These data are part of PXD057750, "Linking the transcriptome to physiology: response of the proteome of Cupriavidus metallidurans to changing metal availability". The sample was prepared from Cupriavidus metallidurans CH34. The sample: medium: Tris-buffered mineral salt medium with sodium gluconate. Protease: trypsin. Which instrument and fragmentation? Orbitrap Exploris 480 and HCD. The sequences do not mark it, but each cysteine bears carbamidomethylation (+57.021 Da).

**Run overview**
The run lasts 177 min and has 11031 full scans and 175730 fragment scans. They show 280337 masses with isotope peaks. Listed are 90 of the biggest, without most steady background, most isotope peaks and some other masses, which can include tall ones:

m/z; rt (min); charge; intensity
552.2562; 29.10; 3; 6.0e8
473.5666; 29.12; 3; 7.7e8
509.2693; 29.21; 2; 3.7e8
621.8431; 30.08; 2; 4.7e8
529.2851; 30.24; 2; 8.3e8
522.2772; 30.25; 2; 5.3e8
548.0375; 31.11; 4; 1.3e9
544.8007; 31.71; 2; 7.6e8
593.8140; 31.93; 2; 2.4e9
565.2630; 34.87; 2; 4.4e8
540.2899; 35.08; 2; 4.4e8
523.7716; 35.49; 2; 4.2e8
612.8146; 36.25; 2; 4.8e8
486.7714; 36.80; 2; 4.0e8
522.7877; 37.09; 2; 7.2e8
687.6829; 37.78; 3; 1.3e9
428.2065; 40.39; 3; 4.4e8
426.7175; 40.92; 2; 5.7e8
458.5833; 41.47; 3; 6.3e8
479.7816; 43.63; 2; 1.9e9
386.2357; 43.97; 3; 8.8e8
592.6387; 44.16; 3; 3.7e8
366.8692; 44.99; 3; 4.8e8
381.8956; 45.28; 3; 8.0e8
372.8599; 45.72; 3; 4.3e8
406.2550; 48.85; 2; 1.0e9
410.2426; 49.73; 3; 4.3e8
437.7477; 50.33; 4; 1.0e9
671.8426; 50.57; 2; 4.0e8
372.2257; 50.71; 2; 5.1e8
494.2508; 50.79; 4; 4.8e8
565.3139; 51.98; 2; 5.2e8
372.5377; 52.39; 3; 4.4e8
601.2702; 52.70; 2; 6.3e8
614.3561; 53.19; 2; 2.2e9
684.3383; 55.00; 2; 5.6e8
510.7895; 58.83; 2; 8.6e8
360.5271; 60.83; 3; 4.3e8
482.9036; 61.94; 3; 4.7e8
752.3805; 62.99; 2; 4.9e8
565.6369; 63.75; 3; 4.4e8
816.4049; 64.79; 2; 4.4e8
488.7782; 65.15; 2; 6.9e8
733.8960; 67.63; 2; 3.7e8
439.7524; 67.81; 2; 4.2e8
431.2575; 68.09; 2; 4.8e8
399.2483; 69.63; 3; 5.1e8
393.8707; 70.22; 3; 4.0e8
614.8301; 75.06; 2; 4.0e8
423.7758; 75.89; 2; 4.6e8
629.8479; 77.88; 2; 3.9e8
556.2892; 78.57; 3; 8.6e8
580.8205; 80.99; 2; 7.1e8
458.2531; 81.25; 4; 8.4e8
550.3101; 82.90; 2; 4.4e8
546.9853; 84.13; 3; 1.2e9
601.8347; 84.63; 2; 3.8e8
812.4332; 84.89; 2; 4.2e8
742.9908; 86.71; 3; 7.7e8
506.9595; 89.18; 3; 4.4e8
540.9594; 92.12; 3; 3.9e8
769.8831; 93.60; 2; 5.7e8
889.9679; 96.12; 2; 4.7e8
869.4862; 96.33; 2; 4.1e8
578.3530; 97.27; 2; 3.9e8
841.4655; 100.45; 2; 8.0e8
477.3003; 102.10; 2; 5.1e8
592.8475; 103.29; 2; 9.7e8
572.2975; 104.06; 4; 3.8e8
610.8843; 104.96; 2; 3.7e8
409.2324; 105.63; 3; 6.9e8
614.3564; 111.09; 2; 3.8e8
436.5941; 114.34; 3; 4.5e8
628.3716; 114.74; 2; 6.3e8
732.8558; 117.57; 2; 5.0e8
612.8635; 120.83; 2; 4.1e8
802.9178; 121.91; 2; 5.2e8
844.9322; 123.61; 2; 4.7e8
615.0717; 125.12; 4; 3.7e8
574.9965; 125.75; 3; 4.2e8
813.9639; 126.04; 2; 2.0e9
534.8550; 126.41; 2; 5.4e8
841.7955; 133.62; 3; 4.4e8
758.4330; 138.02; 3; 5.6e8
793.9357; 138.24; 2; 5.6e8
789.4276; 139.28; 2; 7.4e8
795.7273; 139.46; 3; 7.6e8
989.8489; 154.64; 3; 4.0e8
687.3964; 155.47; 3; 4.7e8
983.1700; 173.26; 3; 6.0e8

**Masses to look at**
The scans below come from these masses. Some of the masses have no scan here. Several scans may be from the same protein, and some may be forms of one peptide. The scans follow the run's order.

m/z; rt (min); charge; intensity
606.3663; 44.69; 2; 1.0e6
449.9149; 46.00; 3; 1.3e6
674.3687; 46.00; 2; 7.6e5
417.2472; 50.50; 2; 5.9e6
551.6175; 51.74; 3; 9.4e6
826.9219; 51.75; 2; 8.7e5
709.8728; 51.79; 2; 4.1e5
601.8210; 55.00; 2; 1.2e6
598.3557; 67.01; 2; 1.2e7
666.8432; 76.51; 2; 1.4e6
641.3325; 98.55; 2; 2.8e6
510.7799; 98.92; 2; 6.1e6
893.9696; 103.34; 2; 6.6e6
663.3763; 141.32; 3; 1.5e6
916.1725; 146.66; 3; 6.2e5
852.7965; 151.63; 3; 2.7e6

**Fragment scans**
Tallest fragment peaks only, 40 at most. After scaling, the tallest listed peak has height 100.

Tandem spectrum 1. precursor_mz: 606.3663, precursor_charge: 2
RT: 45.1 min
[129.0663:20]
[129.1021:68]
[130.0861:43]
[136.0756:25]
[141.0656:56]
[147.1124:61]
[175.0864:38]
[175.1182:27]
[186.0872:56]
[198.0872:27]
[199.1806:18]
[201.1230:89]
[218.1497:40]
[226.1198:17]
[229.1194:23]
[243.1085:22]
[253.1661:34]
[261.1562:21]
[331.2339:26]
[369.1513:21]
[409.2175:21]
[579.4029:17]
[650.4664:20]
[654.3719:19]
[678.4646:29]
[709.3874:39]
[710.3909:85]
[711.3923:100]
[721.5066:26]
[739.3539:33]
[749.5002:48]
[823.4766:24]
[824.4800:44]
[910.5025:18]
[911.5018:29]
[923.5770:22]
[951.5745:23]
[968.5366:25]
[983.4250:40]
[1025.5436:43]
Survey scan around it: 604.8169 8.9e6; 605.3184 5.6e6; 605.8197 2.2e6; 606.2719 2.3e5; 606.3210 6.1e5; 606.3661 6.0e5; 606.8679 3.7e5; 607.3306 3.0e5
Ions assigned: y1 +R (175.1182), b7 (710.3909), b8 +I (823.4766)
Sequence: KAWPGIGITLR
Certainty: 0.45
Other possibilities: something unlisted 0.55
Likely also present: GGAGGSIGTGYLAK (2+, m/z 604.82): y1 (147.1124), b3 (186.0872), y2 (218.1497), b4 (243.1085), y3 (331.2339), y7 (709.3874)

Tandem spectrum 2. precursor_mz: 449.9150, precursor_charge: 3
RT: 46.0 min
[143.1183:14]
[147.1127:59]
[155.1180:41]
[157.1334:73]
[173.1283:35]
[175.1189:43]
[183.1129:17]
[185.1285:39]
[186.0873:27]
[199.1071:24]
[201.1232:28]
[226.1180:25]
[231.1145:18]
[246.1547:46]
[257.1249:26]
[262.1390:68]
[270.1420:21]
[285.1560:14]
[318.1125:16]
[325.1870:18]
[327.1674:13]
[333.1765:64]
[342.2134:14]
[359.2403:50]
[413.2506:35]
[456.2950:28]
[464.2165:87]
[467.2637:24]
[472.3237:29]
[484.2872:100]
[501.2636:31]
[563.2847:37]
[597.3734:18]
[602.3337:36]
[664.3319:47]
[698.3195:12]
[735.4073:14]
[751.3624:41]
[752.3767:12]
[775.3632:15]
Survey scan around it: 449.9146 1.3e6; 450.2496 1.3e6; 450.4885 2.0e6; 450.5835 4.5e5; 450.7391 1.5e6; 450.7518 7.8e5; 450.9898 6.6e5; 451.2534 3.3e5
Ions assigned: y1 +K (147.1127), y2 +D (262.1390), y3 +A (333.1765), y4 +M (464.2165), y5 +V (563.2847), y6 +T (664.3319), y7 +S (751.3624), b3 +KVN (342.2134), b4 +A (413.2506), b5 +A (484.2872), b6 +I (597.3734), b3-NH3 (325.1870), b5-NH3 (467.2637), a5 (456.2950), AI-CO internal (157.1334), IS-CO internal (173.1283), IS-H2O internal (183.1129), AI internal (185.1285), NA internal (186.0873), IS internal (201.1232), VM internal (231.1145), NAA internal (257.1249), VNA internal (285.1560), MAD internal (318.1125)
Sequence: KVNAAISTVMADK
Certainty: 0.99
Other possibilities: none

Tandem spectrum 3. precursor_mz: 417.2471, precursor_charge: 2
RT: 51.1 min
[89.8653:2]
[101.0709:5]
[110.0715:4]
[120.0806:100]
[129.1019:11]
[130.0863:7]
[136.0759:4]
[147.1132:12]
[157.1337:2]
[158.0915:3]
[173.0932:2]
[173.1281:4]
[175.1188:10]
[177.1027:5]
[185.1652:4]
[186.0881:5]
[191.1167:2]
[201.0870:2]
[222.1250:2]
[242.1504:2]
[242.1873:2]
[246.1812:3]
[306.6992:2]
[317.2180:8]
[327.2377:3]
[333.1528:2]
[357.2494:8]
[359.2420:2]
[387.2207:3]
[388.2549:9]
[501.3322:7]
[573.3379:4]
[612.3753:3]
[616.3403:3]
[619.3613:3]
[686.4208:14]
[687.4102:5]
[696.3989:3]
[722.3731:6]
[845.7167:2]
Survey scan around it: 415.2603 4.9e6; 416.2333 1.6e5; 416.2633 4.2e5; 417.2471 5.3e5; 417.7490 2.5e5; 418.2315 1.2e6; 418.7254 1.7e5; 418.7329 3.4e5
Ions assigned: y1 +K (147.1132), y3 +GI (317.2180), y4 +A (388.2549), y5 +L (501.3322), y7 +GQ (686.4208), b3 +FGQ (333.1528), y1-H2O (129.1019), y1-NH3 (130.0863), y2-H2O (242.1873), y6-NH3 (612.3753), a2 (177.1027), GQ-CO internal (158.0915), GQ internal (186.0881), QL internal (242.1504), immonium Q (101.0709), immonium F (120.0806)
Sequence: FGQLAGIK
Certainty: 0.90
Other possibilities: none

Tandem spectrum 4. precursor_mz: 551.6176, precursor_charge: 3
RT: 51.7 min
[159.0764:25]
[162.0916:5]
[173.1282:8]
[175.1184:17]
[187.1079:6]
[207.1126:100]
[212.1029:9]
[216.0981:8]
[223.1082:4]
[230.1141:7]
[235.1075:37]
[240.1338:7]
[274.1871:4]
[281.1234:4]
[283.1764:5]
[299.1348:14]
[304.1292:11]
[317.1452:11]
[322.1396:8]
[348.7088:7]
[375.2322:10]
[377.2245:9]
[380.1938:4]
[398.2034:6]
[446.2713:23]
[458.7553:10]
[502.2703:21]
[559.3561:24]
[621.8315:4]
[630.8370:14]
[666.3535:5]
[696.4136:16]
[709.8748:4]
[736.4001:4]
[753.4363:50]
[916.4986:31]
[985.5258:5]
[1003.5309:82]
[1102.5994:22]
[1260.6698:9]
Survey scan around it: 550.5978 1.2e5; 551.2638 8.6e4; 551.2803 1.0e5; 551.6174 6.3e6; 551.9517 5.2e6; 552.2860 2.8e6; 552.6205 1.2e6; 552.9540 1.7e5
Ions assigned: y1 +R (175.1184), y2 +V (274.1871), y3 +T (375.2322), y4 +A (446.2713), y5 +L (559.3561), y6 +H (696.4136), y6^2+ (348.7088), y7 +G (753.4363), y7^2+ (377.2245), y8 +Y (916.4986), y8^2+ (458.7553), y9 +S (1003.5309), y9^2+ (502.2703), y10 +V (1102.5994), y12 +GT (1260.6698), y12^2+ (630.8370), y13^2+ +A (666.3535), y14^2+ +S (709.8748), b2 +YA (235.1075), b3 +S (322.1396), y9-H2O (985.5258), y12-H2O^2+ (621.8315), b3-H2O (304.1292), a2 (207.1126), AS internal (159.0764), VS internal (187.1079), ASA-H2O internal (212.1029), SAG internal (216.0981), ASA internal (230.1141), SAGT internal (317.1452)
Sequence: YASAGTVSYGHLATVR
Certainty: 0.99
Other possibilities: none

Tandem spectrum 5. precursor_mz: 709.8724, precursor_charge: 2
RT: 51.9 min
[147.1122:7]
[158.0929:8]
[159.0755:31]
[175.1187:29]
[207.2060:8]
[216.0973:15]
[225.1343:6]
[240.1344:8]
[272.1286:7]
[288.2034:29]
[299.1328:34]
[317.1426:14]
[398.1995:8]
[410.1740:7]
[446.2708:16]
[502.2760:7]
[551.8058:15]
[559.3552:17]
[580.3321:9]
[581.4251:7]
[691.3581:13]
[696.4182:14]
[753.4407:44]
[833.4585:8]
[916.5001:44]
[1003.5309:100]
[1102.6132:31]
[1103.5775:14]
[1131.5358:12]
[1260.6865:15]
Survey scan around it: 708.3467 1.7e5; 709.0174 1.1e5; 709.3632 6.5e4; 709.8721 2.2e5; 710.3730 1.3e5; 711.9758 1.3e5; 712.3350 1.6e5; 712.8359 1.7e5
Relative to scan 4, this peptide measures about 234.10 Da lighter. Shared peaks include that scan's y5, y6, y7, y8, y9, y9^2+, y10 and y12.
Ions assigned: y1 +R (175.1187), y4 +ATV (446.2708), y5 +L (559.3552), y6 +H (696.4182), y7 +G (753.4407), y8 +Y (916.5001), y9 +S (1003.5309), y9^2+ (502.2760), y10 +V (1102.6132), y10^2+ (551.8058), y12 +GT (1260.6865), b2 +SA (159.0755), b3 +G (216.0973), b4 +T (317.1426), y1-NH3 (158.0929), b4-H2O (299.1328), b5-H2O (398.1995)
Sequence: SAGTVSYGHLATVR
Certainty: 0.99
Other possibilities: none

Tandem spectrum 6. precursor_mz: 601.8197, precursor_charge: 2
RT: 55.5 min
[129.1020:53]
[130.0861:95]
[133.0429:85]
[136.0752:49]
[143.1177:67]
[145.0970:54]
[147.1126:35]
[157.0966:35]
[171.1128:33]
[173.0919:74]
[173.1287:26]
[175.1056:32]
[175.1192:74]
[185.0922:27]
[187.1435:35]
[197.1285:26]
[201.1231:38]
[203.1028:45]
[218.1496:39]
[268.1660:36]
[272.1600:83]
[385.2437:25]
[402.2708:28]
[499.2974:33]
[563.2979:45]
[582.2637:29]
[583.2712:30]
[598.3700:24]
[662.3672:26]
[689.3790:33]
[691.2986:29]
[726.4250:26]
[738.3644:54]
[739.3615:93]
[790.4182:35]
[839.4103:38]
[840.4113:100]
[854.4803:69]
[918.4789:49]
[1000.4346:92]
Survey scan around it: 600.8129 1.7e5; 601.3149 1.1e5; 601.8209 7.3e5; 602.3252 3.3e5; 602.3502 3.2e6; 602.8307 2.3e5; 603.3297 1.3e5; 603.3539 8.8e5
Ions assigned: y1 +R (175.1192), y7 (689.3790), b11-H2O (840.4113)
Sequence: AGASGGIAAMAVAR
Certainty: 0.60
Other possibilities: something unlisted 0.40

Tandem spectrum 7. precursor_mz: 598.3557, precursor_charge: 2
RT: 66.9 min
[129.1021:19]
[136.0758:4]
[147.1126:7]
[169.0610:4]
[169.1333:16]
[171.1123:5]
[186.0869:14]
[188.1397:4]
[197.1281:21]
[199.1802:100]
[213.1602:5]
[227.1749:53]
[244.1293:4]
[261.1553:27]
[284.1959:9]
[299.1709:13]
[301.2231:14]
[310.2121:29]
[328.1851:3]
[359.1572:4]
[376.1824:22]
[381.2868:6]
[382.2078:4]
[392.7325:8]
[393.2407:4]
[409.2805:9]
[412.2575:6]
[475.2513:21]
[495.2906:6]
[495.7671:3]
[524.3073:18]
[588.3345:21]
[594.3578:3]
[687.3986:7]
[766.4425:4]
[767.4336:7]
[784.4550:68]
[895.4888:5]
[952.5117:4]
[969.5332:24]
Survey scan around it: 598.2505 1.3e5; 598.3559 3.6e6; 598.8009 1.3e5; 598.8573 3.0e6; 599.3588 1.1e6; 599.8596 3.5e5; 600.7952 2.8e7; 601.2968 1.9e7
Ions assigned: y1 +K (147.1126), y2 +N (261.1553), y3 +D (376.1824), y4 +V (475.2513), y5 +L (588.3345), y6 +V (687.3986), y7 +P (784.4550), y7^2+ (392.7325), y9 +GQ (969.5332), b2 +LL (227.1749), b3 +G (284.1959), b4 +Q (412.2575), y1-H2O (129.1021), y2-NH3 (244.1293), y3-NH3 (359.1572), y7-H2O (766.4425), y7-NH3 (767.4336), y8-NH3 (895.4888), y9-NH3 (952.5117), a2 (199.1802), PV-CO internal (169.1333), LG internal (171.1123), GQ internal (186.0869), PV internal (197.1281), VL internal (213.1602), LGQ internal (299.1709), PVL internal (310.2121), LVD internal (328.1851), GQPV internal (382.2078), PVLV internal (409.2805), PVLVD internal (524.3073)
Sequence: LLGQPVLVDNK
Certainty: 0.99
Other possibilities: none

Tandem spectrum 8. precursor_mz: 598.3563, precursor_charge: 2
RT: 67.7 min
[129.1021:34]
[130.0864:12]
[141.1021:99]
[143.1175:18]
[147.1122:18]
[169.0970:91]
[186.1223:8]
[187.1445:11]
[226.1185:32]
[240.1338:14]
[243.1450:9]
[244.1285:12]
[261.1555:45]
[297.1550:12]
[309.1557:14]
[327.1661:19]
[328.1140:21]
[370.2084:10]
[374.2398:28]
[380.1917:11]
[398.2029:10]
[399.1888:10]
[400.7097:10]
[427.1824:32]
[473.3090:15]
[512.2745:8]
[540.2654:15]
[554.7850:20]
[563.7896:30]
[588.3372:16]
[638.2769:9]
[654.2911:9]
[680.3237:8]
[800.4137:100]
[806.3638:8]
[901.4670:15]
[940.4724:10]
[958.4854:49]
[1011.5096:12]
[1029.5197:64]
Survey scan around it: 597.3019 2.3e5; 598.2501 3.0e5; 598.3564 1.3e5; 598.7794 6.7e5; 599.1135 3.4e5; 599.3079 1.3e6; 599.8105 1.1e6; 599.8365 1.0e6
Same precursor as scan 7. The peaks in common include that scan's y1, y2 and y5.
Ions assigned: y1 +K (147.1122), y2 +N (261.1555), y5 +LVD (588.3372), y1-H2O (129.1021), y1-NH3 (130.0864), y2-H2O (243.1450), y2-NH3 (244.1285)
Sequence: LLGQPVLVDNK
Certainty: 0.90
Other possibilities: none

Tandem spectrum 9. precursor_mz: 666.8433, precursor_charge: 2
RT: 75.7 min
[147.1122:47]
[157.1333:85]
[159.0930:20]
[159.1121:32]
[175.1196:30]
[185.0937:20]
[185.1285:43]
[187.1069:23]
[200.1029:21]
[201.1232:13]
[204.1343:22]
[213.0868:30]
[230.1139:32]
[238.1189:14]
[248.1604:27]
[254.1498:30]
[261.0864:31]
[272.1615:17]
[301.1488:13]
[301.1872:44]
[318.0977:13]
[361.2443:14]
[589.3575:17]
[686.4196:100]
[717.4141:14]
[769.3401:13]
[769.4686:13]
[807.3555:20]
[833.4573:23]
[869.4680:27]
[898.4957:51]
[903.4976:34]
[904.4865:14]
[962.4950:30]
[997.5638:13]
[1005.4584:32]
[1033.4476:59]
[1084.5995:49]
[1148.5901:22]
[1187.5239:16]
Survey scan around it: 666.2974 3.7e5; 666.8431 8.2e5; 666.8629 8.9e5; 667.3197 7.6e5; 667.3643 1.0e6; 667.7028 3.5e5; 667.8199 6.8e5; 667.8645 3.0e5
Ions assigned: y1 +K (147.1122), y2 +T (248.1604), y3 +I (361.2443), y5 +DI (589.3575), y6 +Q (717.4141), y7 +W (903.4976), b2-H2O (213.0868), TAQ internal (301.1488), immonium W (159.0930)
Sequence: ETAQWQDIITK
Certainty: 0.99
Other possibilities: none
Likely also present: AISVEM[Oxidation]PTTLVR (2+, m/z 666.86): y1 (175.1196), b2 (185.1285), b3 (272.1615), y6 (686.4196), y7 (833.4573), y8 (962.4950), y10 (1148.5901)

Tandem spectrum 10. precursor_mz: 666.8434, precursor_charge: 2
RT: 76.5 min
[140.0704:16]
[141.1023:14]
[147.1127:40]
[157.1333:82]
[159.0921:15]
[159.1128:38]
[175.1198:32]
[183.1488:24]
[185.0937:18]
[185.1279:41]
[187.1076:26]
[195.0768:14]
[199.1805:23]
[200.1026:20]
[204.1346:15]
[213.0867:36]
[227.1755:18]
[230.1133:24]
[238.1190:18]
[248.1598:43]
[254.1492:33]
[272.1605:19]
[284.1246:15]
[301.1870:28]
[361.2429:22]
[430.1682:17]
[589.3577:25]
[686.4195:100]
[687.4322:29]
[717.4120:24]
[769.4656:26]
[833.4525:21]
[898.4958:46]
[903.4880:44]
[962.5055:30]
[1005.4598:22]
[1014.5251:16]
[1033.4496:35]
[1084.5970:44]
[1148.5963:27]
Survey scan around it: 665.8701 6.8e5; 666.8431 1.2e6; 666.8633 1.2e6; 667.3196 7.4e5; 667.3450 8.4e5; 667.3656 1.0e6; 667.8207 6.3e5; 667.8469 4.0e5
The same precursor as scan 9. Shared peaks include scan 9's y1, y2, y3, y5, y6 and y7.
Ions assigned: y1 +K (147.1127), y2 +T (248.1598), y3 +I (361.2429), y5 +DI (589.3577), y6 +Q (717.4120), y7 +W (903.4880), y8-NH3 (1014.5251), b2-H2O (213.0867), b3-H2O (284.1246), WQD internal (430.1682), immonium W (159.0921)
Sequence: ETAQWQDIITK
Certainty: 0.99
Other possibilities: none
Likely also present: AISVEM[Oxidation]PTTLVR (2+, m/z 666.86): y1 (175.1198), b2 (185.1279), b3 (272.1605), y6 (686.4195), y7 (833.4525), y10 (1148.5963)

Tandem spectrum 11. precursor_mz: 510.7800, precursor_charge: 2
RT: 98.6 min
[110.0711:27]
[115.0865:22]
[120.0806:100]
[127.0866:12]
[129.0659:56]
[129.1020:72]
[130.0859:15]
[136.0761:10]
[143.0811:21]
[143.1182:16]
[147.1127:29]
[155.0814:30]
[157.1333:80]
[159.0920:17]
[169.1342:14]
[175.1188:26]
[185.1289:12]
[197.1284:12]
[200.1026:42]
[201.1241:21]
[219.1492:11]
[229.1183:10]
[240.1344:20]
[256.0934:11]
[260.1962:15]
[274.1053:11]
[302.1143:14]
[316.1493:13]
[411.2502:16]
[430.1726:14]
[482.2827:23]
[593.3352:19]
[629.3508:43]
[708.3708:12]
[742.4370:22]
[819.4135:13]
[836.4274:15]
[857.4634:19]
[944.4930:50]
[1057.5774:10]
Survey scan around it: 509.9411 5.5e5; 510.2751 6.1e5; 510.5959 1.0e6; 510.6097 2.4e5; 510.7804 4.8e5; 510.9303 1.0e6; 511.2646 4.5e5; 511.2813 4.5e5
Ions assigned: y1 +K (147.1127), y2 +I (260.1962), y5 +DWF (708.3708), y6 +Q (836.4274), b2 +AL (185.1289), y1-H2O (129.1020), y1-NH3 (130.0859), a2 (157.1333), QDW internal (430.1726), immonium F (120.0806), immonium W (159.0920)
Sequence: ALQDWFIK
Certainty: 0.99
Other possibilities: none
Likely also present: GAAASDLSDIFAHVR (3+, m/z 510.60): b2 (129.0659), y1 (175.1188), b3 (200.1026), y4 (482.2827), y5 (629.3508), y6 (742.4370), y7 (857.4634), y8 (944.4930), y9 (1057.5774)

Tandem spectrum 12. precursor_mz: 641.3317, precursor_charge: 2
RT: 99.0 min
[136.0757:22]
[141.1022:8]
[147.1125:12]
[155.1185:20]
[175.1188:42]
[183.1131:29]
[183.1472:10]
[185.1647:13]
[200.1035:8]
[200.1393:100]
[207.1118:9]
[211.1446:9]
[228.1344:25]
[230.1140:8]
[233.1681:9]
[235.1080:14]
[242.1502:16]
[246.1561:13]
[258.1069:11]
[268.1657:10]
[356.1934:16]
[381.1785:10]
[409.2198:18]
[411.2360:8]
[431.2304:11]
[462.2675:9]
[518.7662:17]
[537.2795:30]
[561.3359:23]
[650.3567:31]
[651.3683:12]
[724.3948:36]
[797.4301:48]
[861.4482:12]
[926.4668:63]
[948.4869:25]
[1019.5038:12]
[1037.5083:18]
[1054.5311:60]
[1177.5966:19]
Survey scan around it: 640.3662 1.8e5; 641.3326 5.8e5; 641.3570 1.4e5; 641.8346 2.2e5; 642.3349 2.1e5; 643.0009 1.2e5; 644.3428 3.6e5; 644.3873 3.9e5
Ions assigned: y1 +R (175.1188), y2 +A (246.1561), y3 +Y (409.2198), y4 +Q (537.2795), y5 +L (650.3567), y6 +F (797.4301), y7 +E (926.4668), y8 +Q (1054.5311), b2 +NL (228.1344), b3 +Q (356.1934), y8-NH3 (1037.5083), y8-H2O^2+ (518.7662), a2 (200.1393), YA-CO internal (207.1118), QE-CO internal (230.1140), YA internal (235.1080), LQ internal (242.1502), QE internal (258.1069), immonium Y (136.0757)
Sequence: NLQEFLQYAR
Certainty: 0.99
Other possibilities: none

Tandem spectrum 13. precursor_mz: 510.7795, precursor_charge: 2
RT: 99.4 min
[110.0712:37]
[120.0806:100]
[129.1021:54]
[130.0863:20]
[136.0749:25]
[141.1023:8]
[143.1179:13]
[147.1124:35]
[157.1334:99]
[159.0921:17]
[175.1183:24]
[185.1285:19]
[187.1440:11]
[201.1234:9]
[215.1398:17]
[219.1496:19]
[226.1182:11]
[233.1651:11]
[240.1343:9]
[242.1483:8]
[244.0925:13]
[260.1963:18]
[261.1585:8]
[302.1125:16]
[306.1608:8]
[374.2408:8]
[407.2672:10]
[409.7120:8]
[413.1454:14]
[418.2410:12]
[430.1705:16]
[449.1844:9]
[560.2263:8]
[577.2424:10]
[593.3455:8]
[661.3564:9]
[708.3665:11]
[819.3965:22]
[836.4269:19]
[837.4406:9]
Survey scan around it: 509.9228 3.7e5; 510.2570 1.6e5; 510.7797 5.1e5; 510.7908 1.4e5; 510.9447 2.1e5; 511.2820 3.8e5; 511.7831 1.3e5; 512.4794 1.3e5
The same precursor as scan 11. Shared peaks include that scan's b2, y1, y2, y5 and y6.
Ions assigned: y1 +K (147.1124), y2 +I (260.1963), y3 +F (407.2672), y4 +W (593.3455), y5 +D (708.3665), y6 +Q (836.4269), b2 +AL (185.1285), y1-H2O (129.1021), y1-NH3 (130.0863), y6-NH3 (819.3965), y6-H2O^2+ (409.7120), a2 (157.1334), FI-CO internal (233.1651), LQ internal (242.1483), QD internal (244.0925), FI internal (261.1585), DW internal (302.1125), QDW internal (430.1705), DWF internal (449.1844), QDWF internal (577.2424), immonium F (120.0806), immonium W (159.0921)
Sequence: ALQDWFIK
Certainty: 0.99
Other possibilities: none

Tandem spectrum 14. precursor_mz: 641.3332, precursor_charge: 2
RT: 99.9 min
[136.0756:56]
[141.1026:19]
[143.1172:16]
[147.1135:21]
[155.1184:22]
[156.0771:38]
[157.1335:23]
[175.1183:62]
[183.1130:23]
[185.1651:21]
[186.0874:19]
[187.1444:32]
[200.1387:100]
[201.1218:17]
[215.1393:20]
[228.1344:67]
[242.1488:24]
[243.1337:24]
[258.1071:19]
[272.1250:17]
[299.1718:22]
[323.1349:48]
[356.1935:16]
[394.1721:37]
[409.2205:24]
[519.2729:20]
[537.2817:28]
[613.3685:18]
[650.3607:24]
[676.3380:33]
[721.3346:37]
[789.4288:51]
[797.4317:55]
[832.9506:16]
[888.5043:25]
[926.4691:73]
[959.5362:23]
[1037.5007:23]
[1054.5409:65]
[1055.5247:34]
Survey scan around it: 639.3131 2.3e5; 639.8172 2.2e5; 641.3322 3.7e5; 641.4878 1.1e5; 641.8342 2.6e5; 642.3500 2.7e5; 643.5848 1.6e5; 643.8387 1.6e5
The same precursor as scan 12. Recurring here: that scan's b3, y1, y3, y4, y5, y6, y7 and y8.
Ions assigned: y1 +R (175.1183), y3 +YA (409.2205), y4 +Q (537.2817), y5 +L (650.3607), y6 +F (797.4317), y7 +E (926.4691), y8 +Q (1054.5409), b2 +NL (228.1344), b3 +Q (356.1935), y8-NH3 (1037.5007), a2 (200.1387), LQ internal (242.1488), QE internal (258.1071), immonium Y (136.0756)
Sequence: NLQEFLQYAR
Certainty: 0.99
Other possibilities: none

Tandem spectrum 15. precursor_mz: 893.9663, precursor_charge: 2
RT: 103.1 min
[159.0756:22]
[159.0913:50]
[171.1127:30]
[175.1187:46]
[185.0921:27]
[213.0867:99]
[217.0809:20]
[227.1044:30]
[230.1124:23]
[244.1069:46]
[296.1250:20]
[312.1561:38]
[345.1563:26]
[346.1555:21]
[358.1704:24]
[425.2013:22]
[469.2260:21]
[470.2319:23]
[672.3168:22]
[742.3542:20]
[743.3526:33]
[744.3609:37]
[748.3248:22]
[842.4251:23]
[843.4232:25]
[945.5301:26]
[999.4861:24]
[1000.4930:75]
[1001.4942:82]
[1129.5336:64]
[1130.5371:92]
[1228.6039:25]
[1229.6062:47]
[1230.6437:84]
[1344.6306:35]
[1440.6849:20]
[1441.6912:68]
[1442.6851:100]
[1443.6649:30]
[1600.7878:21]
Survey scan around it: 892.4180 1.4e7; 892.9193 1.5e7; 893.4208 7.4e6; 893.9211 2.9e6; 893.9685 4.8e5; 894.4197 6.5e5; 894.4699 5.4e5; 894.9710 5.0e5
Ions assigned: y9 (945.5301), b2 +TG (159.0756), b3 +A (230.1124), b4 +Q (358.1704)
Sequence: TGAQAQPSTPDAFAAILK
Certainty: 0.40
Other possibilities: something unlisted 0.60

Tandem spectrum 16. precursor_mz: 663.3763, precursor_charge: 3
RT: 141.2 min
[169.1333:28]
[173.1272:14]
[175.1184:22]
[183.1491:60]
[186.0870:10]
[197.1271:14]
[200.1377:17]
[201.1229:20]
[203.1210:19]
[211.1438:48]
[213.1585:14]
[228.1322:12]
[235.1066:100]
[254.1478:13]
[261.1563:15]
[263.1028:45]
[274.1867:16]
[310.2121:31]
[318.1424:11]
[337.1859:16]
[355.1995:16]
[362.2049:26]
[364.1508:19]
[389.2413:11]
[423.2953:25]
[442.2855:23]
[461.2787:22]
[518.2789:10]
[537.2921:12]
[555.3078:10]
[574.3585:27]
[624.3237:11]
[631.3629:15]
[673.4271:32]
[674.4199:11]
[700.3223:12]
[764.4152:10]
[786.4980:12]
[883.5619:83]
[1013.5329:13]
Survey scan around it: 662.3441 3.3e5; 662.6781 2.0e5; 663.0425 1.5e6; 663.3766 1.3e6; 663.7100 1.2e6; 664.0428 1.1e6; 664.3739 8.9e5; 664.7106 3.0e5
Ions assigned: y2 +NK (261.1563), y3 +T (362.2049), y4 +V (461.2787), y5 +L (574.3585), y6 +V (673.4271), y8 +PL (883.5619), y8^2+ (442.2855), b2 +DF (263.1028), b3 +T (364.1508), a2 (235.1066), PV-CO internal (169.1333), TV-CO internal (173.1272), PL-CO internal (183.1491), PV internal (197.1271), TV internal (201.1229), PL internal (211.1438), LV internal (213.1585), VPL internal (310.2121), TPVG internal (355.1995), PLVL internal (423.2953)
Sequence: DFTPVGTVTSVPLVLVTNK via the M+1 peak
Certainty: 0.99
Other possibilities: none

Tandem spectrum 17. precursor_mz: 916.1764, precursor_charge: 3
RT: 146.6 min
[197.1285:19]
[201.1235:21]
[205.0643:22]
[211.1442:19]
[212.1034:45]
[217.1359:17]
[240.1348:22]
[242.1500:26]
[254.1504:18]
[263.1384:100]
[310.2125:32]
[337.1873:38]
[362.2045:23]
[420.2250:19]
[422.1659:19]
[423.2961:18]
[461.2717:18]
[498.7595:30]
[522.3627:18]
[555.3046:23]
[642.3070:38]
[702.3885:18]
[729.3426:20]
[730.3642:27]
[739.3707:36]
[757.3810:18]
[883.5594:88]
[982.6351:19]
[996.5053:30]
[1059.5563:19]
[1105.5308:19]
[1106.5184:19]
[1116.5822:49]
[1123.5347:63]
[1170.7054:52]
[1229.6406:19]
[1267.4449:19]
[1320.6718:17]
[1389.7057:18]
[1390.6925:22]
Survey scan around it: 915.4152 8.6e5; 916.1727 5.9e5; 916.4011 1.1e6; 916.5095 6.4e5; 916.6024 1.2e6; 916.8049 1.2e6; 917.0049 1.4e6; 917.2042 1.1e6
Ions assigned: y3 +TNK (362.2045), y4 +V (461.2717), y8 (883.5594), y9 +V (982.6351), y11 +TS (1170.7054), b4 (422.1659), b10 (1123.5347), b14^2+ (739.3707), b10-H2O (1105.5308), b10-NH3 (1106.5184), b14-H2O^2+ (730.3642), PVG internal (254.1504), VPL internal (310.2125), PLVL internal (423.2961), PLVLV internal (522.3627)
Sequence: SGYNPLKDFTPVGTVTSVPLVLVTNK
Certainty: 0.90
Other possibilities: none

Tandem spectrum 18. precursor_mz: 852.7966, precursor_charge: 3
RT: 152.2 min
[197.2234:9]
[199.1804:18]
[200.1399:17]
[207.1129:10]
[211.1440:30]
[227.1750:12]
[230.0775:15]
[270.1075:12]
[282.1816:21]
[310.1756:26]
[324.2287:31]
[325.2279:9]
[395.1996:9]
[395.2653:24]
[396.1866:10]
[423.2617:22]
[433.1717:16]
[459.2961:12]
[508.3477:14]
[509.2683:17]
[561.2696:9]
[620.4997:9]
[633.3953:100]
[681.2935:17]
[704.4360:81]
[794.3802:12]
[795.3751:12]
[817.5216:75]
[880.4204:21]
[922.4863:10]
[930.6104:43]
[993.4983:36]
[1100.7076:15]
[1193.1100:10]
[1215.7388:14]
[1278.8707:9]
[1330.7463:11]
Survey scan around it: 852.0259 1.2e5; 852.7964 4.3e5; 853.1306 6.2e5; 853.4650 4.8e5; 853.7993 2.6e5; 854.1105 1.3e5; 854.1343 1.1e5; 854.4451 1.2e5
Ions assigned: y2 +YK (310.1756), y3 +L (423.2617), y5 +PL (633.3953), y6 +A (704.4360), y7 +I (817.5216), y8 +L (930.6104), y10 +GL (1100.7076), y11 +N[Deamidated] (1215.7388), b2 +AK (200.1399), b8 (880.4204), b9 +L (993.4983), b4-NH3 (395.1996), LL-CO internal (199.1804), PL internal (211.1440), LL internal (227.1750), NN[Deamidated] internal (230.0775), PDG internal (270.1075), IAP internal (282.1816), PLL internal (324.2287), LIAP internal (395.2653), PDGY internal (433.1717), PDGYTF internal (681.2935)
Sequence: AKPDGYTFLYANN[Deamidated]GLLIAPLLYK
Certainty: 0.90
Other possibilities: none

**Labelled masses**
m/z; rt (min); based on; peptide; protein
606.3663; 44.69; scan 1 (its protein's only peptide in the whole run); KAWPGIGITLR (only a guess); Transcriptional regulator, LysR family (Q1LF44), if the peptide is right (rests on one peptide)
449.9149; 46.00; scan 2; KVNAAISTVMADK; bug
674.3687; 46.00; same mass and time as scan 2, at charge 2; KVNAAISTVMADK; bug
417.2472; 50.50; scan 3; FGQLAGIK; bug
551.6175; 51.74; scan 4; YASAGTVSYGHLATVR; bug
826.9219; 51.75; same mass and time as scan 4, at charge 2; YASAGTVSYGHLATVR; bug
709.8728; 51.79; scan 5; SAGTVSYGHLATVR; bug
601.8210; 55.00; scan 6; AGASGGIAAMAVAR (uncertain); bug, if the peptide is right
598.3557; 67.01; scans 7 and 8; LLGQPVLVDNK; bug
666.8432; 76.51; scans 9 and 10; ETAQWQDIITK; bug
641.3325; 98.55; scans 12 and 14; NLQEFLQYAR; bug
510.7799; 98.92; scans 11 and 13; ALQDWFIK; bug
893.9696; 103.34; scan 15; TGAQAQPSTPDAFAAILK (only a guess); bug, if the peptide is right
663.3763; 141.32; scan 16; DFTPVGTVTSVPLVLVTNK via the M+1 peak; bug
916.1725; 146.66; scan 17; SGYNPLKDFTPVGTVTSVPLVLVTNK; bug
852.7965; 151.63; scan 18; AKPDGYTFLYANN[Deamidated]GLLIAPLLYK; bug

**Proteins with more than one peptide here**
- Scans 2, 3, 4, 5, 7, 8, 9, 10, 11, 12, 13, 14, 16, 17 and 18: 11 peptides of Extra-cytoplasmic solute receptor (bug, Q1LBX6). These scans cover residues 56-66, 81-103, 105-130, 136-145, 153-176, 265-285 and 305-315 of its 321 residues. Scans 6 and 15 may belong here too.